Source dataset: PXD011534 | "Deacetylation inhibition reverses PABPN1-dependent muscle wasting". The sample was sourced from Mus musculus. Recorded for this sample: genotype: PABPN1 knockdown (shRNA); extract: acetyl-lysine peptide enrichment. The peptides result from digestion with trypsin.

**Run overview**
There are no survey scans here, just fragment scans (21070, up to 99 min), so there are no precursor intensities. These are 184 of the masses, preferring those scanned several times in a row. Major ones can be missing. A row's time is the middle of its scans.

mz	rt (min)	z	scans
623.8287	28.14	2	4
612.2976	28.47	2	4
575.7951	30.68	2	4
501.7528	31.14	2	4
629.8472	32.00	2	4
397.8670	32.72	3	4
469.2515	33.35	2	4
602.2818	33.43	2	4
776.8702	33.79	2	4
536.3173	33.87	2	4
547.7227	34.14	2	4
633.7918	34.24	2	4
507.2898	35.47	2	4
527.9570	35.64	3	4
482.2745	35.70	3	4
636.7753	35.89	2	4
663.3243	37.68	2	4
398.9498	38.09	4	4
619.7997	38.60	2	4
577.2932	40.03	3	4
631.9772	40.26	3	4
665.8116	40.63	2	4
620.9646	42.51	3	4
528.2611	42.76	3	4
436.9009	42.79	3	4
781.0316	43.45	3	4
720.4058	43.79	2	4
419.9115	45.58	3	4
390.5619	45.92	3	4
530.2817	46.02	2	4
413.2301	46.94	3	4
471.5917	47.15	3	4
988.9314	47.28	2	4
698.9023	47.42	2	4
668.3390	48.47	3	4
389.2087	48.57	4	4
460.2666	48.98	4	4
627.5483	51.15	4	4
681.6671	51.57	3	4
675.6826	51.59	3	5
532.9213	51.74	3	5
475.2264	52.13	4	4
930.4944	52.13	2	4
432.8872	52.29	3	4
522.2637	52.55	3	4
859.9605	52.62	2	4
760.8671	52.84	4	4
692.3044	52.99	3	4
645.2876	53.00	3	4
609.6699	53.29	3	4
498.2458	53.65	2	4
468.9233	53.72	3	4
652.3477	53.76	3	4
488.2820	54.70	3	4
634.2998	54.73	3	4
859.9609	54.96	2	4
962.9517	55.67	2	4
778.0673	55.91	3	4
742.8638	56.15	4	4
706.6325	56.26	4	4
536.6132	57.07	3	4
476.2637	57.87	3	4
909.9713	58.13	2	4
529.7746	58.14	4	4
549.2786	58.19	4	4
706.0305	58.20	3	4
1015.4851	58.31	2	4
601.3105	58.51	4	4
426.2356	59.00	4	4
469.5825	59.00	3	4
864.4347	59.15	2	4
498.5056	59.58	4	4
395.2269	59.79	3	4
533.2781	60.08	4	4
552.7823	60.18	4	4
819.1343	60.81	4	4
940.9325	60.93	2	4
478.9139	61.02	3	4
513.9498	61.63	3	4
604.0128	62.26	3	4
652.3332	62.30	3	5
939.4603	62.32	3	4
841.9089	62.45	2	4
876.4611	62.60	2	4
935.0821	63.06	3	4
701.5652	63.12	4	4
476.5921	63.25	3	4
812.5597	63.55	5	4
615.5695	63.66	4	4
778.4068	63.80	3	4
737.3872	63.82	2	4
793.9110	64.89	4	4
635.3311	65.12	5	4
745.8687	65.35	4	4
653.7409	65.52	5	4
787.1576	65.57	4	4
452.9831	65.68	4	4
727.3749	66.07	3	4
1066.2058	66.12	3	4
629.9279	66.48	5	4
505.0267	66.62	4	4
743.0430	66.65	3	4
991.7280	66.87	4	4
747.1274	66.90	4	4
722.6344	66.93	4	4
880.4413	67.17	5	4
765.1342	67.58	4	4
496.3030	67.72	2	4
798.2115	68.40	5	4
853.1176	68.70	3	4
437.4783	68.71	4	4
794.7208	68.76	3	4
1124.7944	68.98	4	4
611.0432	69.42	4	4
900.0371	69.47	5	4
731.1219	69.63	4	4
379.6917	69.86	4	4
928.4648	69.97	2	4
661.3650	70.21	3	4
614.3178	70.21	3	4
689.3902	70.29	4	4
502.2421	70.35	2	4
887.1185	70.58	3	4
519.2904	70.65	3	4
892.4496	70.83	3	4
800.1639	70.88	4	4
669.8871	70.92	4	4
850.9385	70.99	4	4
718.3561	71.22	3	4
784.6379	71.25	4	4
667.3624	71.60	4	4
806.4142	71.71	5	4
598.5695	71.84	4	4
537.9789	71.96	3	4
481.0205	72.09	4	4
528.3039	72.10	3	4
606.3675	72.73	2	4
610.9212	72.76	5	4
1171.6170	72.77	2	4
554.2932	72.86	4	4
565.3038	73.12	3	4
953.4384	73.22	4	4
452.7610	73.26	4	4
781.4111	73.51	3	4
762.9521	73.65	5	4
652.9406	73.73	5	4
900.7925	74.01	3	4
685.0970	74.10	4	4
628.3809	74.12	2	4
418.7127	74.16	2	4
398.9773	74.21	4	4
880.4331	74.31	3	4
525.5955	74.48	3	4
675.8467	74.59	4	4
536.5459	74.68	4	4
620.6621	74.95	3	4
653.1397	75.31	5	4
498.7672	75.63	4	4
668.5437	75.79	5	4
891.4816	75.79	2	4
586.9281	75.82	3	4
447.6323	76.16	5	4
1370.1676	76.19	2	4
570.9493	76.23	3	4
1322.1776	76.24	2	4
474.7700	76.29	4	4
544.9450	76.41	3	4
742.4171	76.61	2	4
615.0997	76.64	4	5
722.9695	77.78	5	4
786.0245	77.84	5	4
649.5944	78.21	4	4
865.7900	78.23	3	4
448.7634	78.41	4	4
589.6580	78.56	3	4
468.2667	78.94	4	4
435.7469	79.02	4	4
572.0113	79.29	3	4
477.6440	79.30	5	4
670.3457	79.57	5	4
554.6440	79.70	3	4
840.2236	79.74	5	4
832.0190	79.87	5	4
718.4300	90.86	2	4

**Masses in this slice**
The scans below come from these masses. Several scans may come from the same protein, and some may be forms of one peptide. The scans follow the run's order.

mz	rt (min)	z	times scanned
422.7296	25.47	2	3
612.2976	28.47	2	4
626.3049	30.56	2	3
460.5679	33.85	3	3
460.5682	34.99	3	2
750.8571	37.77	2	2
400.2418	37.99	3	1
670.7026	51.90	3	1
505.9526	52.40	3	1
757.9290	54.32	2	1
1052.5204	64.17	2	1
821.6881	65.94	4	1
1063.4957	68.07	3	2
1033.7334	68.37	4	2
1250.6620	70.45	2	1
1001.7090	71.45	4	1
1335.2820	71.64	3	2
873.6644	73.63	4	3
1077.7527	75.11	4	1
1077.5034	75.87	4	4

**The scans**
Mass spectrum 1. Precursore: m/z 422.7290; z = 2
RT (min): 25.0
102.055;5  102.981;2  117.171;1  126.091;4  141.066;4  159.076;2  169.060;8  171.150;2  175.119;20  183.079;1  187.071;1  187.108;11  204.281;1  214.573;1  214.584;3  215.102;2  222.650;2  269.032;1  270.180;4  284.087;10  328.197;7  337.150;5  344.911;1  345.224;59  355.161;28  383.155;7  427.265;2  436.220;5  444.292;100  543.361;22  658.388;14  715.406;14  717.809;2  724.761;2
Likeliest peptide: EGDVVK(+42.01)R
Probability: 99%
Assigned peaks: 102.055 a(1)+, 126.091 imm. K(ac)-NH3, 159.076 a(2)+, 169.060 b(2)-H2O+, 175.119 y(1)+, 187.071 b(2)+, 187.108 internal-DV-CO, 215.102 internal-DV, 270.180 internal-VK(+42.01), 284.087 b(3)-H2O+, 328.197 y(2)-NH3+, 345.224 y(2)+, 383.155 b(4)-H2O+, 427.265 y(3)-NH3+, 444.292 y(3)+, 543.361 y(4)+, 658.388 y(5)+, 715.406 y(6)+

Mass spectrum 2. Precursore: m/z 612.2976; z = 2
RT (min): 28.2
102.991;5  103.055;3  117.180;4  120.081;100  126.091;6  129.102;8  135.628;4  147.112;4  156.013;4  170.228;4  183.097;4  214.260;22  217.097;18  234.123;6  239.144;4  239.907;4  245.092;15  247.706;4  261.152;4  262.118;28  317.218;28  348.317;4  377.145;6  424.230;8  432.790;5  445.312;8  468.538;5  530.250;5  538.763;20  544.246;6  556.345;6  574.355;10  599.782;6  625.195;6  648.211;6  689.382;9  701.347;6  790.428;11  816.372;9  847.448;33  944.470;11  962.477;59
Likeliest peptide: FNDGTDEKK(+42.01)K
Probability: 95%
Assigned peaks: 120.081 imm. F, 126.091 imm. K(ac)-NH3, 129.102 y(1)-H2O+, 147.112 y(1)+, 234.123 a(2)+, 245.092 b(2)-NH3+, 262.118 b(2)+, 317.218 y(2)+, 377.145 b(3)+, 424.230 y(7)++, 445.312 y(3)+, 538.763 y(9)++, 556.345 y(4)-H2O+, 574.355 y(4)+, 689.382 y(5)+, 790.428 y(6)+, 847.448 y(7)+, 944.470 y(8)-H2O+, 962.477 y(8)+

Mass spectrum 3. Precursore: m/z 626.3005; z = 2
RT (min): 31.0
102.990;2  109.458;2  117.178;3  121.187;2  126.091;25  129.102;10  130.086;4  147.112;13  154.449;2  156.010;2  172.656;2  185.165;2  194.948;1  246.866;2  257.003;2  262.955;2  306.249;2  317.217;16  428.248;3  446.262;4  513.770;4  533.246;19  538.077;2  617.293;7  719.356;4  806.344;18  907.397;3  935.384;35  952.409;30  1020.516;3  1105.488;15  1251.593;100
Likeliest peptide: RFNDGTDEK(+42.01)K
Probability: 90%
Assigned peaks: 126.091 imm. K(ac)-NH3, 129.102 y(1)-H2O+, 130.086 y(1)-NH3+, 147.112 y(1)+, 317.217 y(2)+, 428.248 y(3)-H2O+, 446.262 y(3)+, 533.246 b(4)+, 617.293 precursor-H2O++, 719.356 y(6)+, 806.344 b(7)+, 935.384 b(8)+, 1105.488 b(9)+, 1251.593 precursor+

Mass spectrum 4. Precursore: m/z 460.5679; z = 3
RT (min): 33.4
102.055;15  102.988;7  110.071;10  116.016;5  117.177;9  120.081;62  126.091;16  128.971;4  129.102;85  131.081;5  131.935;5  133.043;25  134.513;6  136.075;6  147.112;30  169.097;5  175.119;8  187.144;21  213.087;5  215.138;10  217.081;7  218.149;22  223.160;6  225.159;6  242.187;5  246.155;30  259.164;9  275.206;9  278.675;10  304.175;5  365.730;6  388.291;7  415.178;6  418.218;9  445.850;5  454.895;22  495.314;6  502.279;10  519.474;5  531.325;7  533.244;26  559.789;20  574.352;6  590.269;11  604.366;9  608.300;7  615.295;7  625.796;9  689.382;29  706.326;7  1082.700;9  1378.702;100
Compared with scan 3, the neutral mass is about 128.10 Da heavier. The peaks in common include that scan's b(4)+ and y(1)+. Shifted by that mass: scan 3's y(3)+ to 574.352 (y(4)+ here).
Likeliest peptide: RFNDGTDEK(+42.01)KK
Probability: 95%
Assigned peaks: 102.055 imm. E, 120.081 imm. F, 126.091 imm. K(ac)-NH3, 129.102 y(1)-H2O+, 147.112 y(1)+, 223.160 y(3)++, 275.206 y(2)+, 278.675 y(4)-H2O++, 304.175 b(2)+, 415.178 internal-DEK(+42.01), 418.218 b(3)+, 454.895 precursor-NH3+++, 533.244 b(4)+, 574.352 y(4)+, 590.269 b(5)+, 689.382 y(5)+

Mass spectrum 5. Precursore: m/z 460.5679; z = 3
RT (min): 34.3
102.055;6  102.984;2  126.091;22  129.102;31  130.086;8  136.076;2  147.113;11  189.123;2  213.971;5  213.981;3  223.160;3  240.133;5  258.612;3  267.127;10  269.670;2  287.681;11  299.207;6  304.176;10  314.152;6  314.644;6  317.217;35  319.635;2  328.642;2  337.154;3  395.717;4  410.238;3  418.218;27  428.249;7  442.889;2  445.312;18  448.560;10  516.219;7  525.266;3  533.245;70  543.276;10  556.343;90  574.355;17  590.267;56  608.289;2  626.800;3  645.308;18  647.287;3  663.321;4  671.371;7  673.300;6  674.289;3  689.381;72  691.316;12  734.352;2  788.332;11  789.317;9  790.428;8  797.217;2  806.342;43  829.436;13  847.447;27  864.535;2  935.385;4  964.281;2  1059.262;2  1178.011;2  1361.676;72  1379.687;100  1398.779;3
The same precursor as scan 4. A modification may sit on another residue here, which would move the fragments between the two sites. Shared peaks include scan 4's b(2)+, b(3)+, b(4)+, b(5)+, y(1)+, y(3)++, y(4)+ and y(5)+.
Likeliest peptide: RFNDGTDEKK(+42.01)K
Probability: 99%
Assigned peaks: 102.055 imm. E, 126.091 imm. K(ac)-NH3, 129.102 y(1)-H2O+, 130.086 y(1)-NH3+, 147.113 y(1)+, 223.160 y(3)++, 258.612 b(4)-NH3++, 267.127 b(4)++, 287.681 y(4)++, 299.207 y(2)-H2O+, 304.176 b(2)+, 317.217 y(2)+, 337.154 b(6)-H2O++, 395.717 y(6)++, 410.238 internal-EKK(+42.01)-H2O, 418.218 b(3)+, 428.249 internal-EKK(+42.01), 445.312 y(3)+, 516.219 b(4)-NH3+, 533.245 b(4)+, 543.276 internal-DEKK(+42.01), 556.343 y(4)-H2O+, 574.355 y(4)+, 590.267 b(5)+, 608.289 b(10)-H2O++, 663.321 a(6)+, 671.371 y(5)-H2O+, 673.300 b(6)-H2O+, 674.289 b(6)-NH3+, 689.381 y(5)+, 691.316 b(6)+, 788.332 b(7)-H2O+, 789.317 b(7)-NH3+, 790.428 y(6)+, 806.342 b(7)+, 829.436 y(7)-H2O+, 847.447 y(7)+, 935.385 b(8)+, 1379.687 precursor+

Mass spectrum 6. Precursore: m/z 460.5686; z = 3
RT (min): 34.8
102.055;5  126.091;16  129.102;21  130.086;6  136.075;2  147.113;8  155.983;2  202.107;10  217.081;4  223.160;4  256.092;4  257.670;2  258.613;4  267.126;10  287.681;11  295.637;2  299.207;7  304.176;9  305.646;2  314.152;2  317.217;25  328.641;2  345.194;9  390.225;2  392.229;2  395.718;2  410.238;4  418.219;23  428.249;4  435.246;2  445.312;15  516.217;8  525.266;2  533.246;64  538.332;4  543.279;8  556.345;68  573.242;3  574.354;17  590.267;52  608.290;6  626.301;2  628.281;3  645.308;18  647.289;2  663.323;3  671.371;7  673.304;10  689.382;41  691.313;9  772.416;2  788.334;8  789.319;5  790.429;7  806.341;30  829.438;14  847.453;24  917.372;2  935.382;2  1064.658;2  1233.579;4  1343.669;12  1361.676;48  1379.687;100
Same precursor as scan 4. A modification may sit on another residue here, which would move the fragments between the two sites. Recurring here: scan 4's b(2)+, b(3)+, b(4)+, b(5)+, y(1)+, y(3)++, y(4)+ and y(5)+.
Likeliest peptide: RFNDGTDEKK(+42.01)K
Probability: 99%
Assigned peaks: 102.055 imm. E, 126.091 imm. K(ac)-NH3, 129.102 y(1)-H2O+, 130.086 y(1)-NH3+, 147.113 y(1)+, 217.081 internal-TD, 223.160 y(3)++, 258.613 b(4)-NH3++, 267.126 b(4)++, 287.681 y(4)++, 295.637 b(5)++, 299.207 y(2)-H2O+, 304.176 b(2)+, 317.217 y(2)+, 345.194 y(5)++, 390.225 a(3)+, 395.718 y(6)++, 410.238 internal-EKK(+42.01)-H2O, 418.219 b(3)+, 428.249 internal-EKK(+42.01), 445.312 y(3)+, 516.217 b(4)-NH3+, 533.246 b(4)+, 543.279 internal-DEKK(+42.01), 556.345 y(4)-H2O+, 573.242 b(5)-NH3+, 574.354 y(4)+, 590.267 b(5)+, 608.290 b(10)-H2O++, 663.323 a(6)+, 671.371 y(5)-H2O+, 673.304 b(6)-H2O+, 689.382 y(5)+, 691.313 b(6)+, 772.416 y(6)-H2O+, 788.334 b(7)-H2O+, 789.319 b(7)-NH3+, 790.429 y(6)+, 806.341 b(7)+, 829.438 y(7)-H2O+, 847.453 y(7)+, 917.372 b(8)-H2O+, 935.382 b(8)+, 1233.579 b(10)+, 1379.687 precursor+

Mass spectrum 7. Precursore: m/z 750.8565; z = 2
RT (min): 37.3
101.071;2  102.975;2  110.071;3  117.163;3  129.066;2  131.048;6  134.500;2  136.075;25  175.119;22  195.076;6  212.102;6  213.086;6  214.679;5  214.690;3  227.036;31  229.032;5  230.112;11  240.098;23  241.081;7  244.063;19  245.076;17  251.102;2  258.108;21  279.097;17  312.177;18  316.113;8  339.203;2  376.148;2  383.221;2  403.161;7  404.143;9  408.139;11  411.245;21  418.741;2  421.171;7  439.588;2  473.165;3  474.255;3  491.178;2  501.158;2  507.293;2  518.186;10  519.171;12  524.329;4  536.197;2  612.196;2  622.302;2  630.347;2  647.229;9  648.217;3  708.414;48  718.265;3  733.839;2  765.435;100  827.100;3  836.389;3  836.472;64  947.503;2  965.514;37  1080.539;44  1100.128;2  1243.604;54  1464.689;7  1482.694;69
Likeliest peptide: QEYDEAGPSIVHR
Probability: 99%
Assigned peaks: 101.071 a(1)+, 110.071 imm. H, 129.066 internal-AG, 136.075 imm. Y, 175.119 y(1)+, 230.112 a(2)+, 240.098 b(2)-H2O+, 241.081 b(2)-NH3+, 245.076 internal-DE, 251.102 internal-YD-CO, 258.108 b(2)+, 279.097 internal-YD, 312.177 y(2)+, 316.113 internal-DEA, 383.221 y(7)++, 403.161 b(3)-H2O+, 404.143 b(3)-NH3+, 408.139 internal-EYD, 411.245 y(3)+, 418.741 y(8)++, 421.171 b(3)+, 474.255 y(9)-H2O++, 518.186 b(4)-H2O+, 519.171 b(4)-NH3+, 524.329 y(4)+, 536.197 b(4)+, 622.302 y(11)++, 647.229 b(5)-H2O+, 648.217 b(5)-NH3+, 708.414 y(6)+, 718.265 b(6)-H2O+, 765.435 y(7)+, 836.472 y(8)+, 947.503 y(9)-H2O+, 965.514 y(9)+, 1080.539 y(10)+, 1243.604 y(11)+

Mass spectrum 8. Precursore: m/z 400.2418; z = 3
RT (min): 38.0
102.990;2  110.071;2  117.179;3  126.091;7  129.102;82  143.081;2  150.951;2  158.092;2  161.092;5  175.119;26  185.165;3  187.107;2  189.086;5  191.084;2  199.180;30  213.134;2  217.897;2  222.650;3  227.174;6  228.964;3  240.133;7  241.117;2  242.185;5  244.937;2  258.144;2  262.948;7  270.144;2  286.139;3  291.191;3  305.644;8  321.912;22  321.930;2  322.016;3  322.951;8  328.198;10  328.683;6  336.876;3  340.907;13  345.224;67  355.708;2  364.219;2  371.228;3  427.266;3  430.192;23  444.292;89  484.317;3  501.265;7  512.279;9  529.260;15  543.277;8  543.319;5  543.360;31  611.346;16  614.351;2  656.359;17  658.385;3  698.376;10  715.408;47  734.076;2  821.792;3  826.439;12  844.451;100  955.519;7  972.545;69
Against scan 1, the neutral mass is about 354.26 Da heavier. Recurring here: that scan's y(1)+, y(2)+, y(3)+, y(4)+, y(5)+ and y(6)+.
Likeliest peptide: LIKEGDVVK(+42.01)R
Probability: 99%
Assigned peaks: 126.091 imm. K(ac)-NH3, 158.092 y(1)-NH3+, 175.119 y(1)+, 199.180 a(2)+, 222.650 y(3)++, 227.174 b(2)+, 240.133 internal-KE-H2O, 242.185 internal-IK, 258.144 internal-KE, 328.198 y(2)-NH3+, 328.683 b(6)++, 345.224 y(2)+, 371.228 internal-IKE, 427.266 y(3)-NH3+, 430.192 internal-KEGD, 444.292 y(3)+, 484.317 b(4)+, 543.319 y(9)++, 543.360 y(4)+, 656.359 b(6)+, 658.385 y(5)+, 698.376 y(6)-NH3+, 715.408 y(6)+, 826.439 y(7)-H2O+, 844.451 y(7)+, 955.519 y(8)-NH3+, 972.545 y(8)+

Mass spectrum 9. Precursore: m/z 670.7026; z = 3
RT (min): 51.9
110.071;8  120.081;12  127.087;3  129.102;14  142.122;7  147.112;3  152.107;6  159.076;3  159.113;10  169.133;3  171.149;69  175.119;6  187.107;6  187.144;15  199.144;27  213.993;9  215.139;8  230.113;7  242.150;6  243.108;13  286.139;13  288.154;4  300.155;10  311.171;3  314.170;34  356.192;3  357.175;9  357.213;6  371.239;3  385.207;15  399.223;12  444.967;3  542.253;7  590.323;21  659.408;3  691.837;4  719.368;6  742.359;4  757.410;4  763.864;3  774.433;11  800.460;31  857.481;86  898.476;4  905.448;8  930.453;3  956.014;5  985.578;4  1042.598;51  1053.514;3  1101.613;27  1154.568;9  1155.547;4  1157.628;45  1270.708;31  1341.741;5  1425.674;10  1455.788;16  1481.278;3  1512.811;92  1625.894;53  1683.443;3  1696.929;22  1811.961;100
Likeliest peptide: VVDALGNAIDGKGPIGSK(+42.01)TR
Probability: 99%
Assigned peaks: 171.149 a(2)+, 175.119 y(1)+, 199.144 b(2)+, 242.150 internal-ALG, 243.108 internal-GNA, 286.139 internal-VDA, 300.155 internal-DAL, 314.170 b(3)+, 356.192 internal-ALGN, 357.175 internal-DALG, 357.213 a(4)+, 385.207 b(4)+, 399.223 internal-VDAL, 590.323 y(5)+, 800.460 y(7)+, 857.481 y(8)+, 956.014 y(19)++, 985.578 y(9)+, 1042.598 y(10)+, 1157.628 y(11)+, 1270.708 y(12)+, 1341.741 y(13)+, 1455.788 y(14)+, 1512.811 y(15)+, 1625.894 y(16)+, 1696.929 y(17)+, 1811.961 y(18)+

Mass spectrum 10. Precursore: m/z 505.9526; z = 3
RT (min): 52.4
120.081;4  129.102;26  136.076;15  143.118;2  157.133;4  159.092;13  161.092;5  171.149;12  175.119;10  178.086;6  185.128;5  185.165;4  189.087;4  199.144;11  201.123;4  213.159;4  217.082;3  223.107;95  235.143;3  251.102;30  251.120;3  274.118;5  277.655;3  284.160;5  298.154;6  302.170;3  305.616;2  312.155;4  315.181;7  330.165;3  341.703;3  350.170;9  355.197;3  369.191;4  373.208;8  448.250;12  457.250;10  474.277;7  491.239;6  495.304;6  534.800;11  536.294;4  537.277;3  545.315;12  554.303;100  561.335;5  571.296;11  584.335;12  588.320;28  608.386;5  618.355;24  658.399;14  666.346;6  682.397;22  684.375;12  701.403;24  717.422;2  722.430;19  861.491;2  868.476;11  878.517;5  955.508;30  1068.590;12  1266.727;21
Likeliest peptide: TSIAIDTIINQK(+43.01)R
Probability: 90%
Assigned peaks: 161.092 a(2)+, 175.119 y(1)+, 189.087 b(2)+, 284.160 b(3)-H2O+, 302.170 b(3)+, 355.197 b(4)-H2O+, 373.208 b(4)+, 457.250 y(3)-NH3+, 474.277 y(3)+, 571.296 y(4)-NH3+, 588.320 y(4)+, 684.375 y(5)-NH3+, 701.403 y(5)+

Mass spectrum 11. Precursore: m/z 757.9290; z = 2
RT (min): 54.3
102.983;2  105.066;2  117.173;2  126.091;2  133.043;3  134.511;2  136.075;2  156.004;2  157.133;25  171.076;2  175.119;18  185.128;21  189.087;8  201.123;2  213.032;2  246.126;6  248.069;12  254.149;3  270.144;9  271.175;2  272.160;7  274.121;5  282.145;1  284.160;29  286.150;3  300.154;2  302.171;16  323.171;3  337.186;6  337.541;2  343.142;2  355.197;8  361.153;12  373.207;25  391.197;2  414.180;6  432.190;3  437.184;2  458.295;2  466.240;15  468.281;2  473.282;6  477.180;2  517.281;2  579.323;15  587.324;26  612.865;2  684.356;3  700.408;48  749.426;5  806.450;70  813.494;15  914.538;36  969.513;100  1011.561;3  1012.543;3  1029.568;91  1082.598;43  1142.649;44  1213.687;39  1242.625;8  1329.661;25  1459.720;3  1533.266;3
Compared with scan 10, this peptide measures about 0.99 Da lighter. Shared peaks include scan 10's b(2)+, b(3)+, b(4)+ and y(1)+. Moved by the same mass: scan 10's y(3)+ to 473.282, y(4)+ to 587.324, y(5)+ to 700.408.
Likeliest peptide: TSIAIDTIINQK(+42.01)R
Probability: 99%
Assigned peaks: 126.091 imm. K(ac)-NH3, 157.133 internal-IA-CO, 171.076 b(2)-H2O+, 175.119 y(1)+, 185.128 internal-IA, 189.087 b(2)+, 201.123 internal-SI, 254.149 internal-SIA-H2O, 272.160 internal-SIA, 284.160 b(3)-H2O+, 300.154 internal-AID, 302.171 b(3)+, 355.197 b(4)-H2O+, 373.207 b(4)+, 468.281 b(5)-H2O+, 473.282 y(3)+, 587.324 y(4)+, 684.356 b(7)-H2O+, 700.408 y(5)+, 813.494 y(6)+, 914.538 y(7)+, 1011.561 y(8)-H2O+, 1012.543 y(8)-NH3+, 1029.568 y(8)+, 1142.649 y(9)+, 1213.687 y(10)+

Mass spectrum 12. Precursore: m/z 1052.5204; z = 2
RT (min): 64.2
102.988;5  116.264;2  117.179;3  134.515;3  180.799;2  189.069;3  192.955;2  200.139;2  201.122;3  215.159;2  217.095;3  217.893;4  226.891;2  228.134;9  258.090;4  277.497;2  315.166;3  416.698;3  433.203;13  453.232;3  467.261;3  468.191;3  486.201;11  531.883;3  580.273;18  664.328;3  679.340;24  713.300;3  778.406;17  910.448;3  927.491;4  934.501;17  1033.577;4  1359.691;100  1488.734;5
Likeliest peptide: GMSLNLEPDNVGVVVFGNDK
Probability: 90%
Assigned peaks: 189.069 b(2)+, 200.139 internal-LN-CO, 201.122 internal-SL, 228.134 internal-LN, 258.090 b(3)-H2O+, 315.166 internal-SLN, 433.203 y(4)+, 486.201 b(5)-NH3+, 580.273 y(5)+, 679.340 y(6)+, 778.406 y(7)+, 934.501 y(9)+, 1033.577 y(10)+, 1359.691 y(13)+, 1488.734 y(14)+

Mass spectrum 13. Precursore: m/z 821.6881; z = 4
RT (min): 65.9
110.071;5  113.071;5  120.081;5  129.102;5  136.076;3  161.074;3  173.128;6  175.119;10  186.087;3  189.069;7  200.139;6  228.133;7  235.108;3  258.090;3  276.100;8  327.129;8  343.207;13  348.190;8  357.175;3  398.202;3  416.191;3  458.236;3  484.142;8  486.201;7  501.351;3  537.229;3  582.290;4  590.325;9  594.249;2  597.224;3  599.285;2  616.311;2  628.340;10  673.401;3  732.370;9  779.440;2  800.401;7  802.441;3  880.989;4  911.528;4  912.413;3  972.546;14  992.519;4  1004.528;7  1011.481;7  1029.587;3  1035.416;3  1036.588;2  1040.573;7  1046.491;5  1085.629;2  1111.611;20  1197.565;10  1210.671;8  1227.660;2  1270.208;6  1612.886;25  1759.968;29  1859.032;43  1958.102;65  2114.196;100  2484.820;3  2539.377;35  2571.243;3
Against scan 12, this peptide measures about 1179.70 Da heavier. Recurring here: scan 12's b(2)+. Moved by the same mass: that scan's y(4)+ to 1612.886 (y(14)+ here), y(5)+ to 1759.968 (y(15)+ here), y(6)+ to 1859.032 (y(16)+ here), y(7)+ to 1958.102 (y(17)+ here), y(9)+ to 2114.196 (y(19)+ here).
Likeliest peptide: GMSLNLEPDNVGVVVFGNDKLIK(+42.01)EGDVVKR
Probability: 99%
Assigned peaks: 120.081 imm. F, 161.074 a(2)+, 175.119 y(1)+, 189.069 b(2)+, 200.139 internal-LN-CO, 228.133 internal-LN, 258.090 b(3)-H2O+, 276.100 b(3)+, 327.129 internal-PDN, 357.175 internal-NLE, 486.201 b(5)-NH3+, 501.351 y(4)+, 582.290 internal-PDNVGV, 599.285 b(6)-NH3+, 616.311 b(6)+, 673.401 y(6)+, 802.441 y(7)+, 972.546 y(8)+, 1085.629 y(9)+, 1612.886 y(14)+, 1759.968 y(15)+, 1859.032 y(16)+, 1958.102 y(17)+, 2114.196 y(19)+, 2539.377 y(23)+

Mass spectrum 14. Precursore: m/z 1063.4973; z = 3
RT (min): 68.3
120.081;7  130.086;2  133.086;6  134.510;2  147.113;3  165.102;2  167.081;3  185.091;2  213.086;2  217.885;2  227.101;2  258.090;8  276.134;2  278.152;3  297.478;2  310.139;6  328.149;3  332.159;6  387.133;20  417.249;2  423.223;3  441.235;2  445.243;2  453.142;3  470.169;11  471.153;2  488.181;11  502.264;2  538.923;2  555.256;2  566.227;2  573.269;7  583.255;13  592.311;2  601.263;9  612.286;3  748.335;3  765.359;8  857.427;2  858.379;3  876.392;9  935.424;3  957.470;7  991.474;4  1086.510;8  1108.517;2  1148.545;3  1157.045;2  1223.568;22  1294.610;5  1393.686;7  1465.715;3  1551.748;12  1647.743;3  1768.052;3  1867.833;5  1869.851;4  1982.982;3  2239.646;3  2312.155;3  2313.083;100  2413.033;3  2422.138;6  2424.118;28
Likeliest peptide: C(+57.02)PETLFQPSFIGMESAGIHETTYNSIMK
Probability: 99%
Assigned peaks: 120.081 imm. F, 130.086 y(1)-NH3+, 147.113 y(1)+, 167.081 internal-PS-H2O, 185.091 internal-PS, 227.101 internal-PE, 258.090 b(2)+, 276.134 internal-FQ, 278.152 y(2)+, 310.139 internal-PET-H2O, 328.149 internal-PET, 332.159 internal-PSF, 387.133 b(3)+, 441.235 internal-PETL, 445.243 internal-PSFI, 470.169 b(4)-H2O+, 488.181 b(4)+, 502.264 internal-PSFIG, 573.269 a(5)+, 583.255 b(5)-H2O+, 592.311 y(5)+, 601.263 b(5)+, 612.286 y(10)++, 748.335 b(6)+, 858.379 b(7)-H2O+, 876.392 b(7)+, 957.470 y(8)+, 991.474 y(18)++, 1086.510 y(9)+, 1108.517 y(20)++, 1157.045 y(21)++, 1223.568 y(10)+, 1294.610 y(23)++, 1393.686 y(12)+, 1551.748 y(14)+, 2313.083 y(21)+, 2424.118 y(22)-NH3+

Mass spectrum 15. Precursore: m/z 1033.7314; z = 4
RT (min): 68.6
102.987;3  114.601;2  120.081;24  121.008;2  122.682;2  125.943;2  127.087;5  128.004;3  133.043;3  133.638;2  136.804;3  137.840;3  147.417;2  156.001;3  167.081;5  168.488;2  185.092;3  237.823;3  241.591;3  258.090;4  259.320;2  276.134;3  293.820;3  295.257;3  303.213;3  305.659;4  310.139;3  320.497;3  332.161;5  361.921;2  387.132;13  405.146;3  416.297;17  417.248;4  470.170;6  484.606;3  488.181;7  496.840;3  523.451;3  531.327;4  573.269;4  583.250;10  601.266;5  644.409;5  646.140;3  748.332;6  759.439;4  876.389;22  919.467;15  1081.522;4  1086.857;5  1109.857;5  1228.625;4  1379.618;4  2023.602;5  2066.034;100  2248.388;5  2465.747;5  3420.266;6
Compared with scan 14, this peptide measures about 943.43 Da heavier. Shared peaks include that scan's b(2)+, b(3)+, b(4)+, b(5)+, b(6)+ and b(7)+.
Likeliest peptide: C(+57.02)PETLFQPSFIGMESAGIHETTYN(+0.98)SIMK(+42.01)C(+57.02)DIDIRK
Probability: 60%
Also possible: C(+57.02)PETLFQPSFIGMESAGIHETTYNSIMK(+42.01)C(+57.02)DIDIRK picked at isotope +1 - 30%
A deamidated peptide is hard to tell from a heavier isotope of the unmodified one.
Assigned peaks (top candidate): 120.081 imm. F, 133.043 a(1)+, 258.090 b(2)+, 303.213 y(2)+, 332.161 internal-PSF, 387.132 b(3)+, 405.146 internal-GMES, 416.297 y(3)+, 470.170 b(4)-H2O+, 488.181 b(4)+, 531.327 y(4)+, 573.269 a(5)+, 583.250 b(5)-H2O+, 601.266 b(5)+, 644.409 y(5)+, 748.332 b(6)+, 759.439 y(6)+, 876.389 b(7)+, 919.467 y(7)+

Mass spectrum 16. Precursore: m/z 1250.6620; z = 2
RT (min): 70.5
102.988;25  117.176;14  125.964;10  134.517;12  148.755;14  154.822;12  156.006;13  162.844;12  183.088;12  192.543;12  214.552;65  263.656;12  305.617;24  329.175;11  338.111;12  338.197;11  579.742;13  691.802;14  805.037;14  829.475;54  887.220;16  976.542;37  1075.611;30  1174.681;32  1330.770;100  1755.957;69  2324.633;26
Likeliest peptide: GMSLNLEPDNVGVVVFGNDK(+42.01)LIK
Probability: 45%
Also possible: GMSLNLEPDNVGVVVFGNDKLIK(+42.01) - 45%
Same sequence; the site is what is uncertain.
Assigned peaks (top candidate): 829.475 y(7)+, 976.542 y(8)+, 1075.611 y(9)+, 1174.681 y(10)+, 1330.770 y(12)+, 1755.957 y(16)+

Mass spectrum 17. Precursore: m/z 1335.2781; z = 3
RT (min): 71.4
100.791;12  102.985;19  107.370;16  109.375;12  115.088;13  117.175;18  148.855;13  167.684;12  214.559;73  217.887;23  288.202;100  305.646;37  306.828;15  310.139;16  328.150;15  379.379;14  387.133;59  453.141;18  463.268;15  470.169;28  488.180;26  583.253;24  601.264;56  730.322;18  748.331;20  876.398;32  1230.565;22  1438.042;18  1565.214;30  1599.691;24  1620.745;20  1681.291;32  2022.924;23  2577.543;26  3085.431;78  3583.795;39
Likeliest peptide: C(+57.02)PETLFQPSFIGMESAGIHETTYNSIMK(+42.01)C(+57.02)DIDIR picked at isotope +1
Probability: 50%
Also possible: C(+57.02)PETLFQPSFIGMESAGIHETTYN(+0.98)SIMK(+42.01)C(+57.02)DIDIR - 10%; none of these - 40%
A deamidated peptide is hard to tell from a heavier isotope of the unmodified one.
Assigned peaks (top candidate): 288.202 y(2)+, 310.139 internal-PET-H2O, 328.150 internal-PET, 387.133 b(3)+, 470.169 b(4)-H2O+, 488.180 b(4)+, 583.253 b(5)-H2O+, 601.264 b(5)+, 730.322 b(6)-H2O+, 748.331 b(6)+, 876.398 b(7)+

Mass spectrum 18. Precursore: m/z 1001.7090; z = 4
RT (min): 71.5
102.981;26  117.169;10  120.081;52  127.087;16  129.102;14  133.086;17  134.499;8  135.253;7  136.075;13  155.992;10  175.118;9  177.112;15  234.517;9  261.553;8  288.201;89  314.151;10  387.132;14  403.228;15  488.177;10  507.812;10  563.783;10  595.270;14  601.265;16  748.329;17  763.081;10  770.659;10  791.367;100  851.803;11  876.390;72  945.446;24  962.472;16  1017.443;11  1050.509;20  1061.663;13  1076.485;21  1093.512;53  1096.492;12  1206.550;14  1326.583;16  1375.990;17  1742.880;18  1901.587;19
Likeliest peptide: C(+57.02)PETLFQPSFIGMESAGIHETTYNSIMK(+43.01)C(+57.02)DIDIR
Probability: 40%
Also possible: none of these - 60%
Assigned peaks: 120.081 imm. F, 136.075 imm. Y, 175.118 y(1)+, 288.201 y(2)+, 387.132 b(3)+, 403.228 y(3)+, 488.177 b(4)+, 601.265 b(5)+, 748.329 b(6)+, 791.367 y(6)+, 876.390 b(7)+, 945.446 y(7)-NH3+, 962.472 y(7)+, 1076.485 y(8)-NH3+, 1093.512 y(8)+, 1096.492 y(18)-NH3++

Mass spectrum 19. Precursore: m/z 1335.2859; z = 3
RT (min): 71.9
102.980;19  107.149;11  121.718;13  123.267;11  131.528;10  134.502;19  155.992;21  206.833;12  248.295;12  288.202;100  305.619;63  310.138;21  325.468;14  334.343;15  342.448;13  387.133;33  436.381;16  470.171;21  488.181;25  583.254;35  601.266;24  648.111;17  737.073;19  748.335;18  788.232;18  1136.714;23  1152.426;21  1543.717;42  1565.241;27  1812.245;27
Likeliest peptide: C(+57.02)PETLFQPSFIGMESAGIHETTYNSIMK(+42.01)C(+57.02)DIDIR picked at isotope +1
Probability: 55%
Also possible: none of these - 45%
Assigned peaks: 288.202 y(2)+, 387.133 b(3)+, 470.171 b(4)-H2O+, 488.181 b(4)+, 583.254 b(5)-H2O+, 601.266 b(5)+, 748.335 b(6)+

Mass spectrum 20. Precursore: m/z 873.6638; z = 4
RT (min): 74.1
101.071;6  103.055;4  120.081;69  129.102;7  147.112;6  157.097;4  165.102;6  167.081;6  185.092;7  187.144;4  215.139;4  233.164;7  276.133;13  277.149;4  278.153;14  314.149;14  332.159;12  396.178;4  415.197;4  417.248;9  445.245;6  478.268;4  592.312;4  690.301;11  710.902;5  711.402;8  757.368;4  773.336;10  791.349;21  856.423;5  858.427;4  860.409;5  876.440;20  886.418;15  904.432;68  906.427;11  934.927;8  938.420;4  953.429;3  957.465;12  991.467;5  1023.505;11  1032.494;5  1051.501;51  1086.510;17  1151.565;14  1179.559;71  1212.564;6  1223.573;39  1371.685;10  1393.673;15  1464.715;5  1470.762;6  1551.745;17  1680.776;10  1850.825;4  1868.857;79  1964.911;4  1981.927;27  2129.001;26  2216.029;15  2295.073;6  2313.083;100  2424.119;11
Compared with scan 14, the neutral mass is about 303.16 Da heavier. The peaks in common include that scan's y(5)+, y(8)+, y(9)+, y(10)+, y(12)+, y(14)+, y(18)++ and y(21)+. Shifted by that mass: that scan's b(3)+ to 690.301 (b(5)+ here), b(4)+ to 791.349 (b(6)+ here), b(5)+ to 904.432 (b(7)+ here), b(6)+ to 1051.501 (b(8)+ here), b(7)+ to 1179.559 (b(9)+ here).
Likeliest peptide: FRC(+57.02)PETLFQPSFIGMESAGIHETTYNSIMK
Probability: 99%
Assigned peaks: 101.071 imm. Q, 120.081 imm. F, 129.102 y(1)-H2O+, 147.112 y(1)+, 157.097 internal-PS-CO, 167.081 internal-PS-H2O, 185.092 internal-PS, 187.144 internal-TL-CO, 215.139 internal-TL, 276.133 internal-FQ, 278.153 y(2)+, 314.149 internal-PSF-H2O, 332.159 internal-PSF, 396.178 b(6)++, 445.245 internal-PSFI, 478.268 y(4)+, 592.312 y(5)+, 690.301 b(5)+, 773.336 b(6)-H2O+, 791.349 b(6)+, 856.423 y(7)+, 876.440 a(7)+, 886.418 b(7)-H2O+, 904.432 b(7)+, 906.427 b(15)++, 934.927 y(17)++, 957.465 y(8)+, 991.467 y(18)++, 1023.505 a(8)+, 1051.501 b(8)+, 1086.510 y(9)+, 1151.565 a(9)+, 1179.559 b(9)+, 1212.564 y(22)-NH3++, 1223.573 y(10)+, 1393.673 y(12)+, 1464.715 y(13)+, 1551.745 y(14)+, 1680.776 y(15)+, 1850.825 y(17)-H2O+, 1868.857 y(17)+, 1964.911 y(18)-NH3+, 1981.927 y(18)+, 2129.001 y(19)+, 2216.029 y(20)+, 2295.073 y(21)-H2O+, 2313.083 y(21)+, 2424.119 y(22)-NH3+

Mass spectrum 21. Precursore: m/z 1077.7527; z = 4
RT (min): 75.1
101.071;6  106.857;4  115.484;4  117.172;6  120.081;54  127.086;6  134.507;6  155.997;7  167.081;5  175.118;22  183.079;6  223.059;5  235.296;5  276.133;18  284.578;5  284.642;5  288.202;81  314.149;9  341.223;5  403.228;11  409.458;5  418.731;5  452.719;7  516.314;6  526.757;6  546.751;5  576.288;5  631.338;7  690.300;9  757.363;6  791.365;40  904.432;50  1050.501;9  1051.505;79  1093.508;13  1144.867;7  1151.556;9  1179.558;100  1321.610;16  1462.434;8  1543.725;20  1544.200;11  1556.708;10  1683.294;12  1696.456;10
Likeliest peptide: FRC(+57.02)PETLFQPSFIGMESAGIHETTYNSIMK(+42.01)C(+57.02)DIDIR picked at isotope +2
Probability: 60%
Also possible: FRC(+57.02)PETLFQPSFIGMESAGIHETTYN(+0.98)SIMK(+42.01)C(+57.02)DIDIR picked at isotope +1 - 30%
A deamidated peptide is hard to tell from a heavier isotope of the unmodified one.
Assigned peaks (top candidate): 101.071 imm. Q, 120.081 imm. F, 175.118 y(1)+, 276.133 internal-FQ, 288.202 y(2)+, 403.228 y(3)+, 452.719 b(7)++, 516.314 y(4)+, 631.338 y(5)+, 690.300 b(5)+, 904.432 b(7)+, 1051.505 b(8)+, 1151.556 a(9)+, 1179.558 b(9)+

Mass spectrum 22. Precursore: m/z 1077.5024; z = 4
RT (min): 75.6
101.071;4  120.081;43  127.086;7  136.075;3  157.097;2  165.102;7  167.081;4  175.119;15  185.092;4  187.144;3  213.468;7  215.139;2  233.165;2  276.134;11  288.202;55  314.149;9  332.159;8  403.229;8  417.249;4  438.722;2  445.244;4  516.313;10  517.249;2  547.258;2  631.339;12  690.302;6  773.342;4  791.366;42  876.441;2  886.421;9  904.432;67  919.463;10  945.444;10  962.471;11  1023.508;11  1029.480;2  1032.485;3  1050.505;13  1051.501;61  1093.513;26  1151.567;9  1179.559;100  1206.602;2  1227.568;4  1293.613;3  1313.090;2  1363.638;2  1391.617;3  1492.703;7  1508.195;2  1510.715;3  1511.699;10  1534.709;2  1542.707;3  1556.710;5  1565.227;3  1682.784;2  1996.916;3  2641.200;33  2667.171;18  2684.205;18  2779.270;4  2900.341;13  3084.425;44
Against scan 20, the neutral mass is about 815.35 Da heavier. The peaks in common include that scan's b(5)+, b(7)+, b(8)+ and b(9)+. Moved by the same mass: scan 20's y(1)+ to 962.471 (y(7)+ here), y(2)+ to 1093.513 (y(8)+ here), y(17)+ to 2684.205 (y(23)+ here).
Likeliest peptide: FRC(+57.02)PETLFQPSFIGMESAGIHETTYNSIMK(+43.01)C(+57.02)DIDIR
Probability: 90%
Assigned peaks: 101.071 imm. Q, 120.081 imm. F, 136.075 imm. Y, 157.097 internal-PS-CO, 167.081 internal-PS-H2O, 175.119 y(1)+, 185.092 internal-PS, 187.144 internal-TL-CO, 215.139 internal-TL, 276.134 internal-FQ, 288.202 y(2)+, 314.149 internal-PSF-H2O, 332.159 internal-PSF, 403.229 y(3)+, 445.244 internal-PSFI, 516.313 y(4)+, 517.249 b(8)-H2O++, 547.258 y(8)++, 631.339 y(5)+, 690.302 b(5)+, 773.342 b(6)-H2O+, 876.441 a(7)+, 886.421 b(7)-H2O+, 904.432 b(7)+, 945.444 y(7)-NH3+, 962.471 y(7)+, 1023.508 a(8)+, 1051.501 b(8)+, 1093.513 y(8)+, 1151.567 a(9)+, 1179.559 b(9)+, 1206.602 y(9)+, 1363.638 b(11)+, 1492.703 b(12)-H2O+, 1510.715 b(12)+, 1542.707 b(27)-NH3++, 2667.171 y(23)-NH3+, 2684.205 y(23)+, 2779.270 y(24)-H2O+, 2900.341 b(25)+

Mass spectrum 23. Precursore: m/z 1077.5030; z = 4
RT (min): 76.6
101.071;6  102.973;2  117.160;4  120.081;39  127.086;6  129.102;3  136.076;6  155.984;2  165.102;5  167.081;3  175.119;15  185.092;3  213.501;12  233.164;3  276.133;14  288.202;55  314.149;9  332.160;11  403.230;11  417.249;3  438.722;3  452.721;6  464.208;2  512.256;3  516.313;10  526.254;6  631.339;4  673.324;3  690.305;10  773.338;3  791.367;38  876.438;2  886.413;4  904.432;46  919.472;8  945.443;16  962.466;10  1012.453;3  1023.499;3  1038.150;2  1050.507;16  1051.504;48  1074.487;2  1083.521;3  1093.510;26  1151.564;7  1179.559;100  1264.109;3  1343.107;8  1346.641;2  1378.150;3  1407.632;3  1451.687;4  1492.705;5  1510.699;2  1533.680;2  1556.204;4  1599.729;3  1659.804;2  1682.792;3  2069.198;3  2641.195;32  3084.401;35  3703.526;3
Likeliest peptide: FRC(+57.02)PETLFQPSFIGMESAGIHETTYNSIMK(+42.01)C(+57.02)DIDIR picked at isotope +1
Probability: 60%
Also possible: FRC(+57.02)PETLFQPSFIGMESAGIHETTYN(+0.98)SIMK(+42.01)C(+57.02)DIDIR - 25%
A deamidated peptide is hard to tell from a heavier isotope of the unmodified one.
Assigned peaks (top candidate): 101.071 imm. Q, 120.081 imm. F, 136.076 imm. Y, 167.081 internal-PS-H2O, 175.119 y(1)+, 185.092 internal-PS, 276.133 internal-FQ, 288.202 y(2)+, 314.149 internal-PSF-H2O, 332.160 internal-PSF, 403.230 y(3)+, 452.721 b(7)++, 464.208 b(3)+, 516.313 y(4)+, 526.254 b(8)++, 631.339 y(5)+, 673.324 b(11)-H2O++, 690.305 b(5)+, 773.338 b(6)-H2O+, 791.367 y(6)+, 876.438 a(7)+, 886.413 y(14)++, 904.432 b(7)+, 1023.499 a(8)+, 1051.504 b(8)+, 1151.564 a(9)+, 1179.559 b(9)+, 1492.705 b(12)-H2O+, 1510.699 b(12)+, 3084.401 b(27)-NH3+

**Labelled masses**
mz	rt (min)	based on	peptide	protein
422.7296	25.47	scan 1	EGDVVK(+42.01)R	Atp5f1a
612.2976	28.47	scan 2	FNDGTDEKK(+42.01)K	Atp5f1a
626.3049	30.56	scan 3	RFNDGTDEK(+42.01)K	Atp5f1a
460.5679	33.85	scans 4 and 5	RFNDGTDEKK(+42.01)K	Atp5f1a
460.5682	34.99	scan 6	RFNDGTDEKK(+42.01)K	Atp5f1a
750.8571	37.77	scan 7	QEYDEAGPSIVHR	Acta1 (or a close relative)
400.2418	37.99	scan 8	LIKEGDVVK(+42.01)R	Atp5f1a
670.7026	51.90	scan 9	VVDALGNAIDGKGPIGSK(+42.01)TR	Atp5f1a
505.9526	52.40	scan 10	TSIAIDTIINQK(+43.01)R	Atp5f1a
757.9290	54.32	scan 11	TSIAIDTIINQK(+42.01)R	Atp5f1a
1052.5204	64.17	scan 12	GMSLNLEPDNVGVVVFGNDK	Atp5f1a
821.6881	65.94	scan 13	GMSLNLEPDNVGVVVFGNDKLIK(+42.01)EGDVVKR	Atp5f1a
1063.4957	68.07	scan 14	C(+57.02)PETLFQPSFIGMESAGIHETTYNSIMK	Acta1 (or a close relative)
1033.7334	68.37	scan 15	C(+57.02)PETLFQPSFIGMESAGIHETTYN(+0.98)SIMK(+42.01)C(+57.02)DIDIRK (uncertain)	Acta1 (or a close relative)
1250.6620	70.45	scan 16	GMSLNLEPDNVGVVVFGNDK(+42.01)LIK (site uncertain)	Atp5f1a
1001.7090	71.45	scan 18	C(+57.02)PETLFQPSFIGMESAGIHETTYNSIMK(+43.01)C(+57.02)DIDIR (only a guess)	Acta1 (or a close relative), if the peptide is right
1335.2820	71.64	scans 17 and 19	C(+57.02)PETLFQPSFIGMESAGIHETTYNSIMK(+42.01)C(+57.02)DIDIR picked at isotope +1 (uncertain)	Acta1 (or a close relative), if the peptide is right
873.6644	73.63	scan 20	FRC(+57.02)PETLFQPSFIGMESAGIHETTYNSIMK	Acta1 (or a close relative)
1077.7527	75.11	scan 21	FRC(+57.02)PETLFQPSFIGMESAGIHETTYNSIMK(+42.01)C(+57.02)DIDIR picked at isotope +2 (uncertain)	Acta1 (or a close relative)
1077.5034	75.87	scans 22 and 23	FRC(+57.02)PETLFQPSFIGMESAGIHETTYNSIMK(+43.01)C(+57.02)DIDIR	Acta1 (or a close relative)

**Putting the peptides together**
- Scans 1, 2, 3, 4, 5, 6, 8, 9, 10, 11, 12, 13 and 16: 10 peptides of ATP synthase F(1) complex subunit alpha, mitochondrial (Atp5f1a, Q03265). These scans cover residues 104-133, 150-169 and 219-241 of its 553 residues.
- Scans 7, 14, 15, 20, 21, 22 and 23: 5 peptides of Actin, alpha skeletal muscle (Acta1, P68134). These scans cover residues 257-293 and 362-374 of its 377 residues. Each could also come from a close relative. Scans 17, 18 and 19 may belong here too.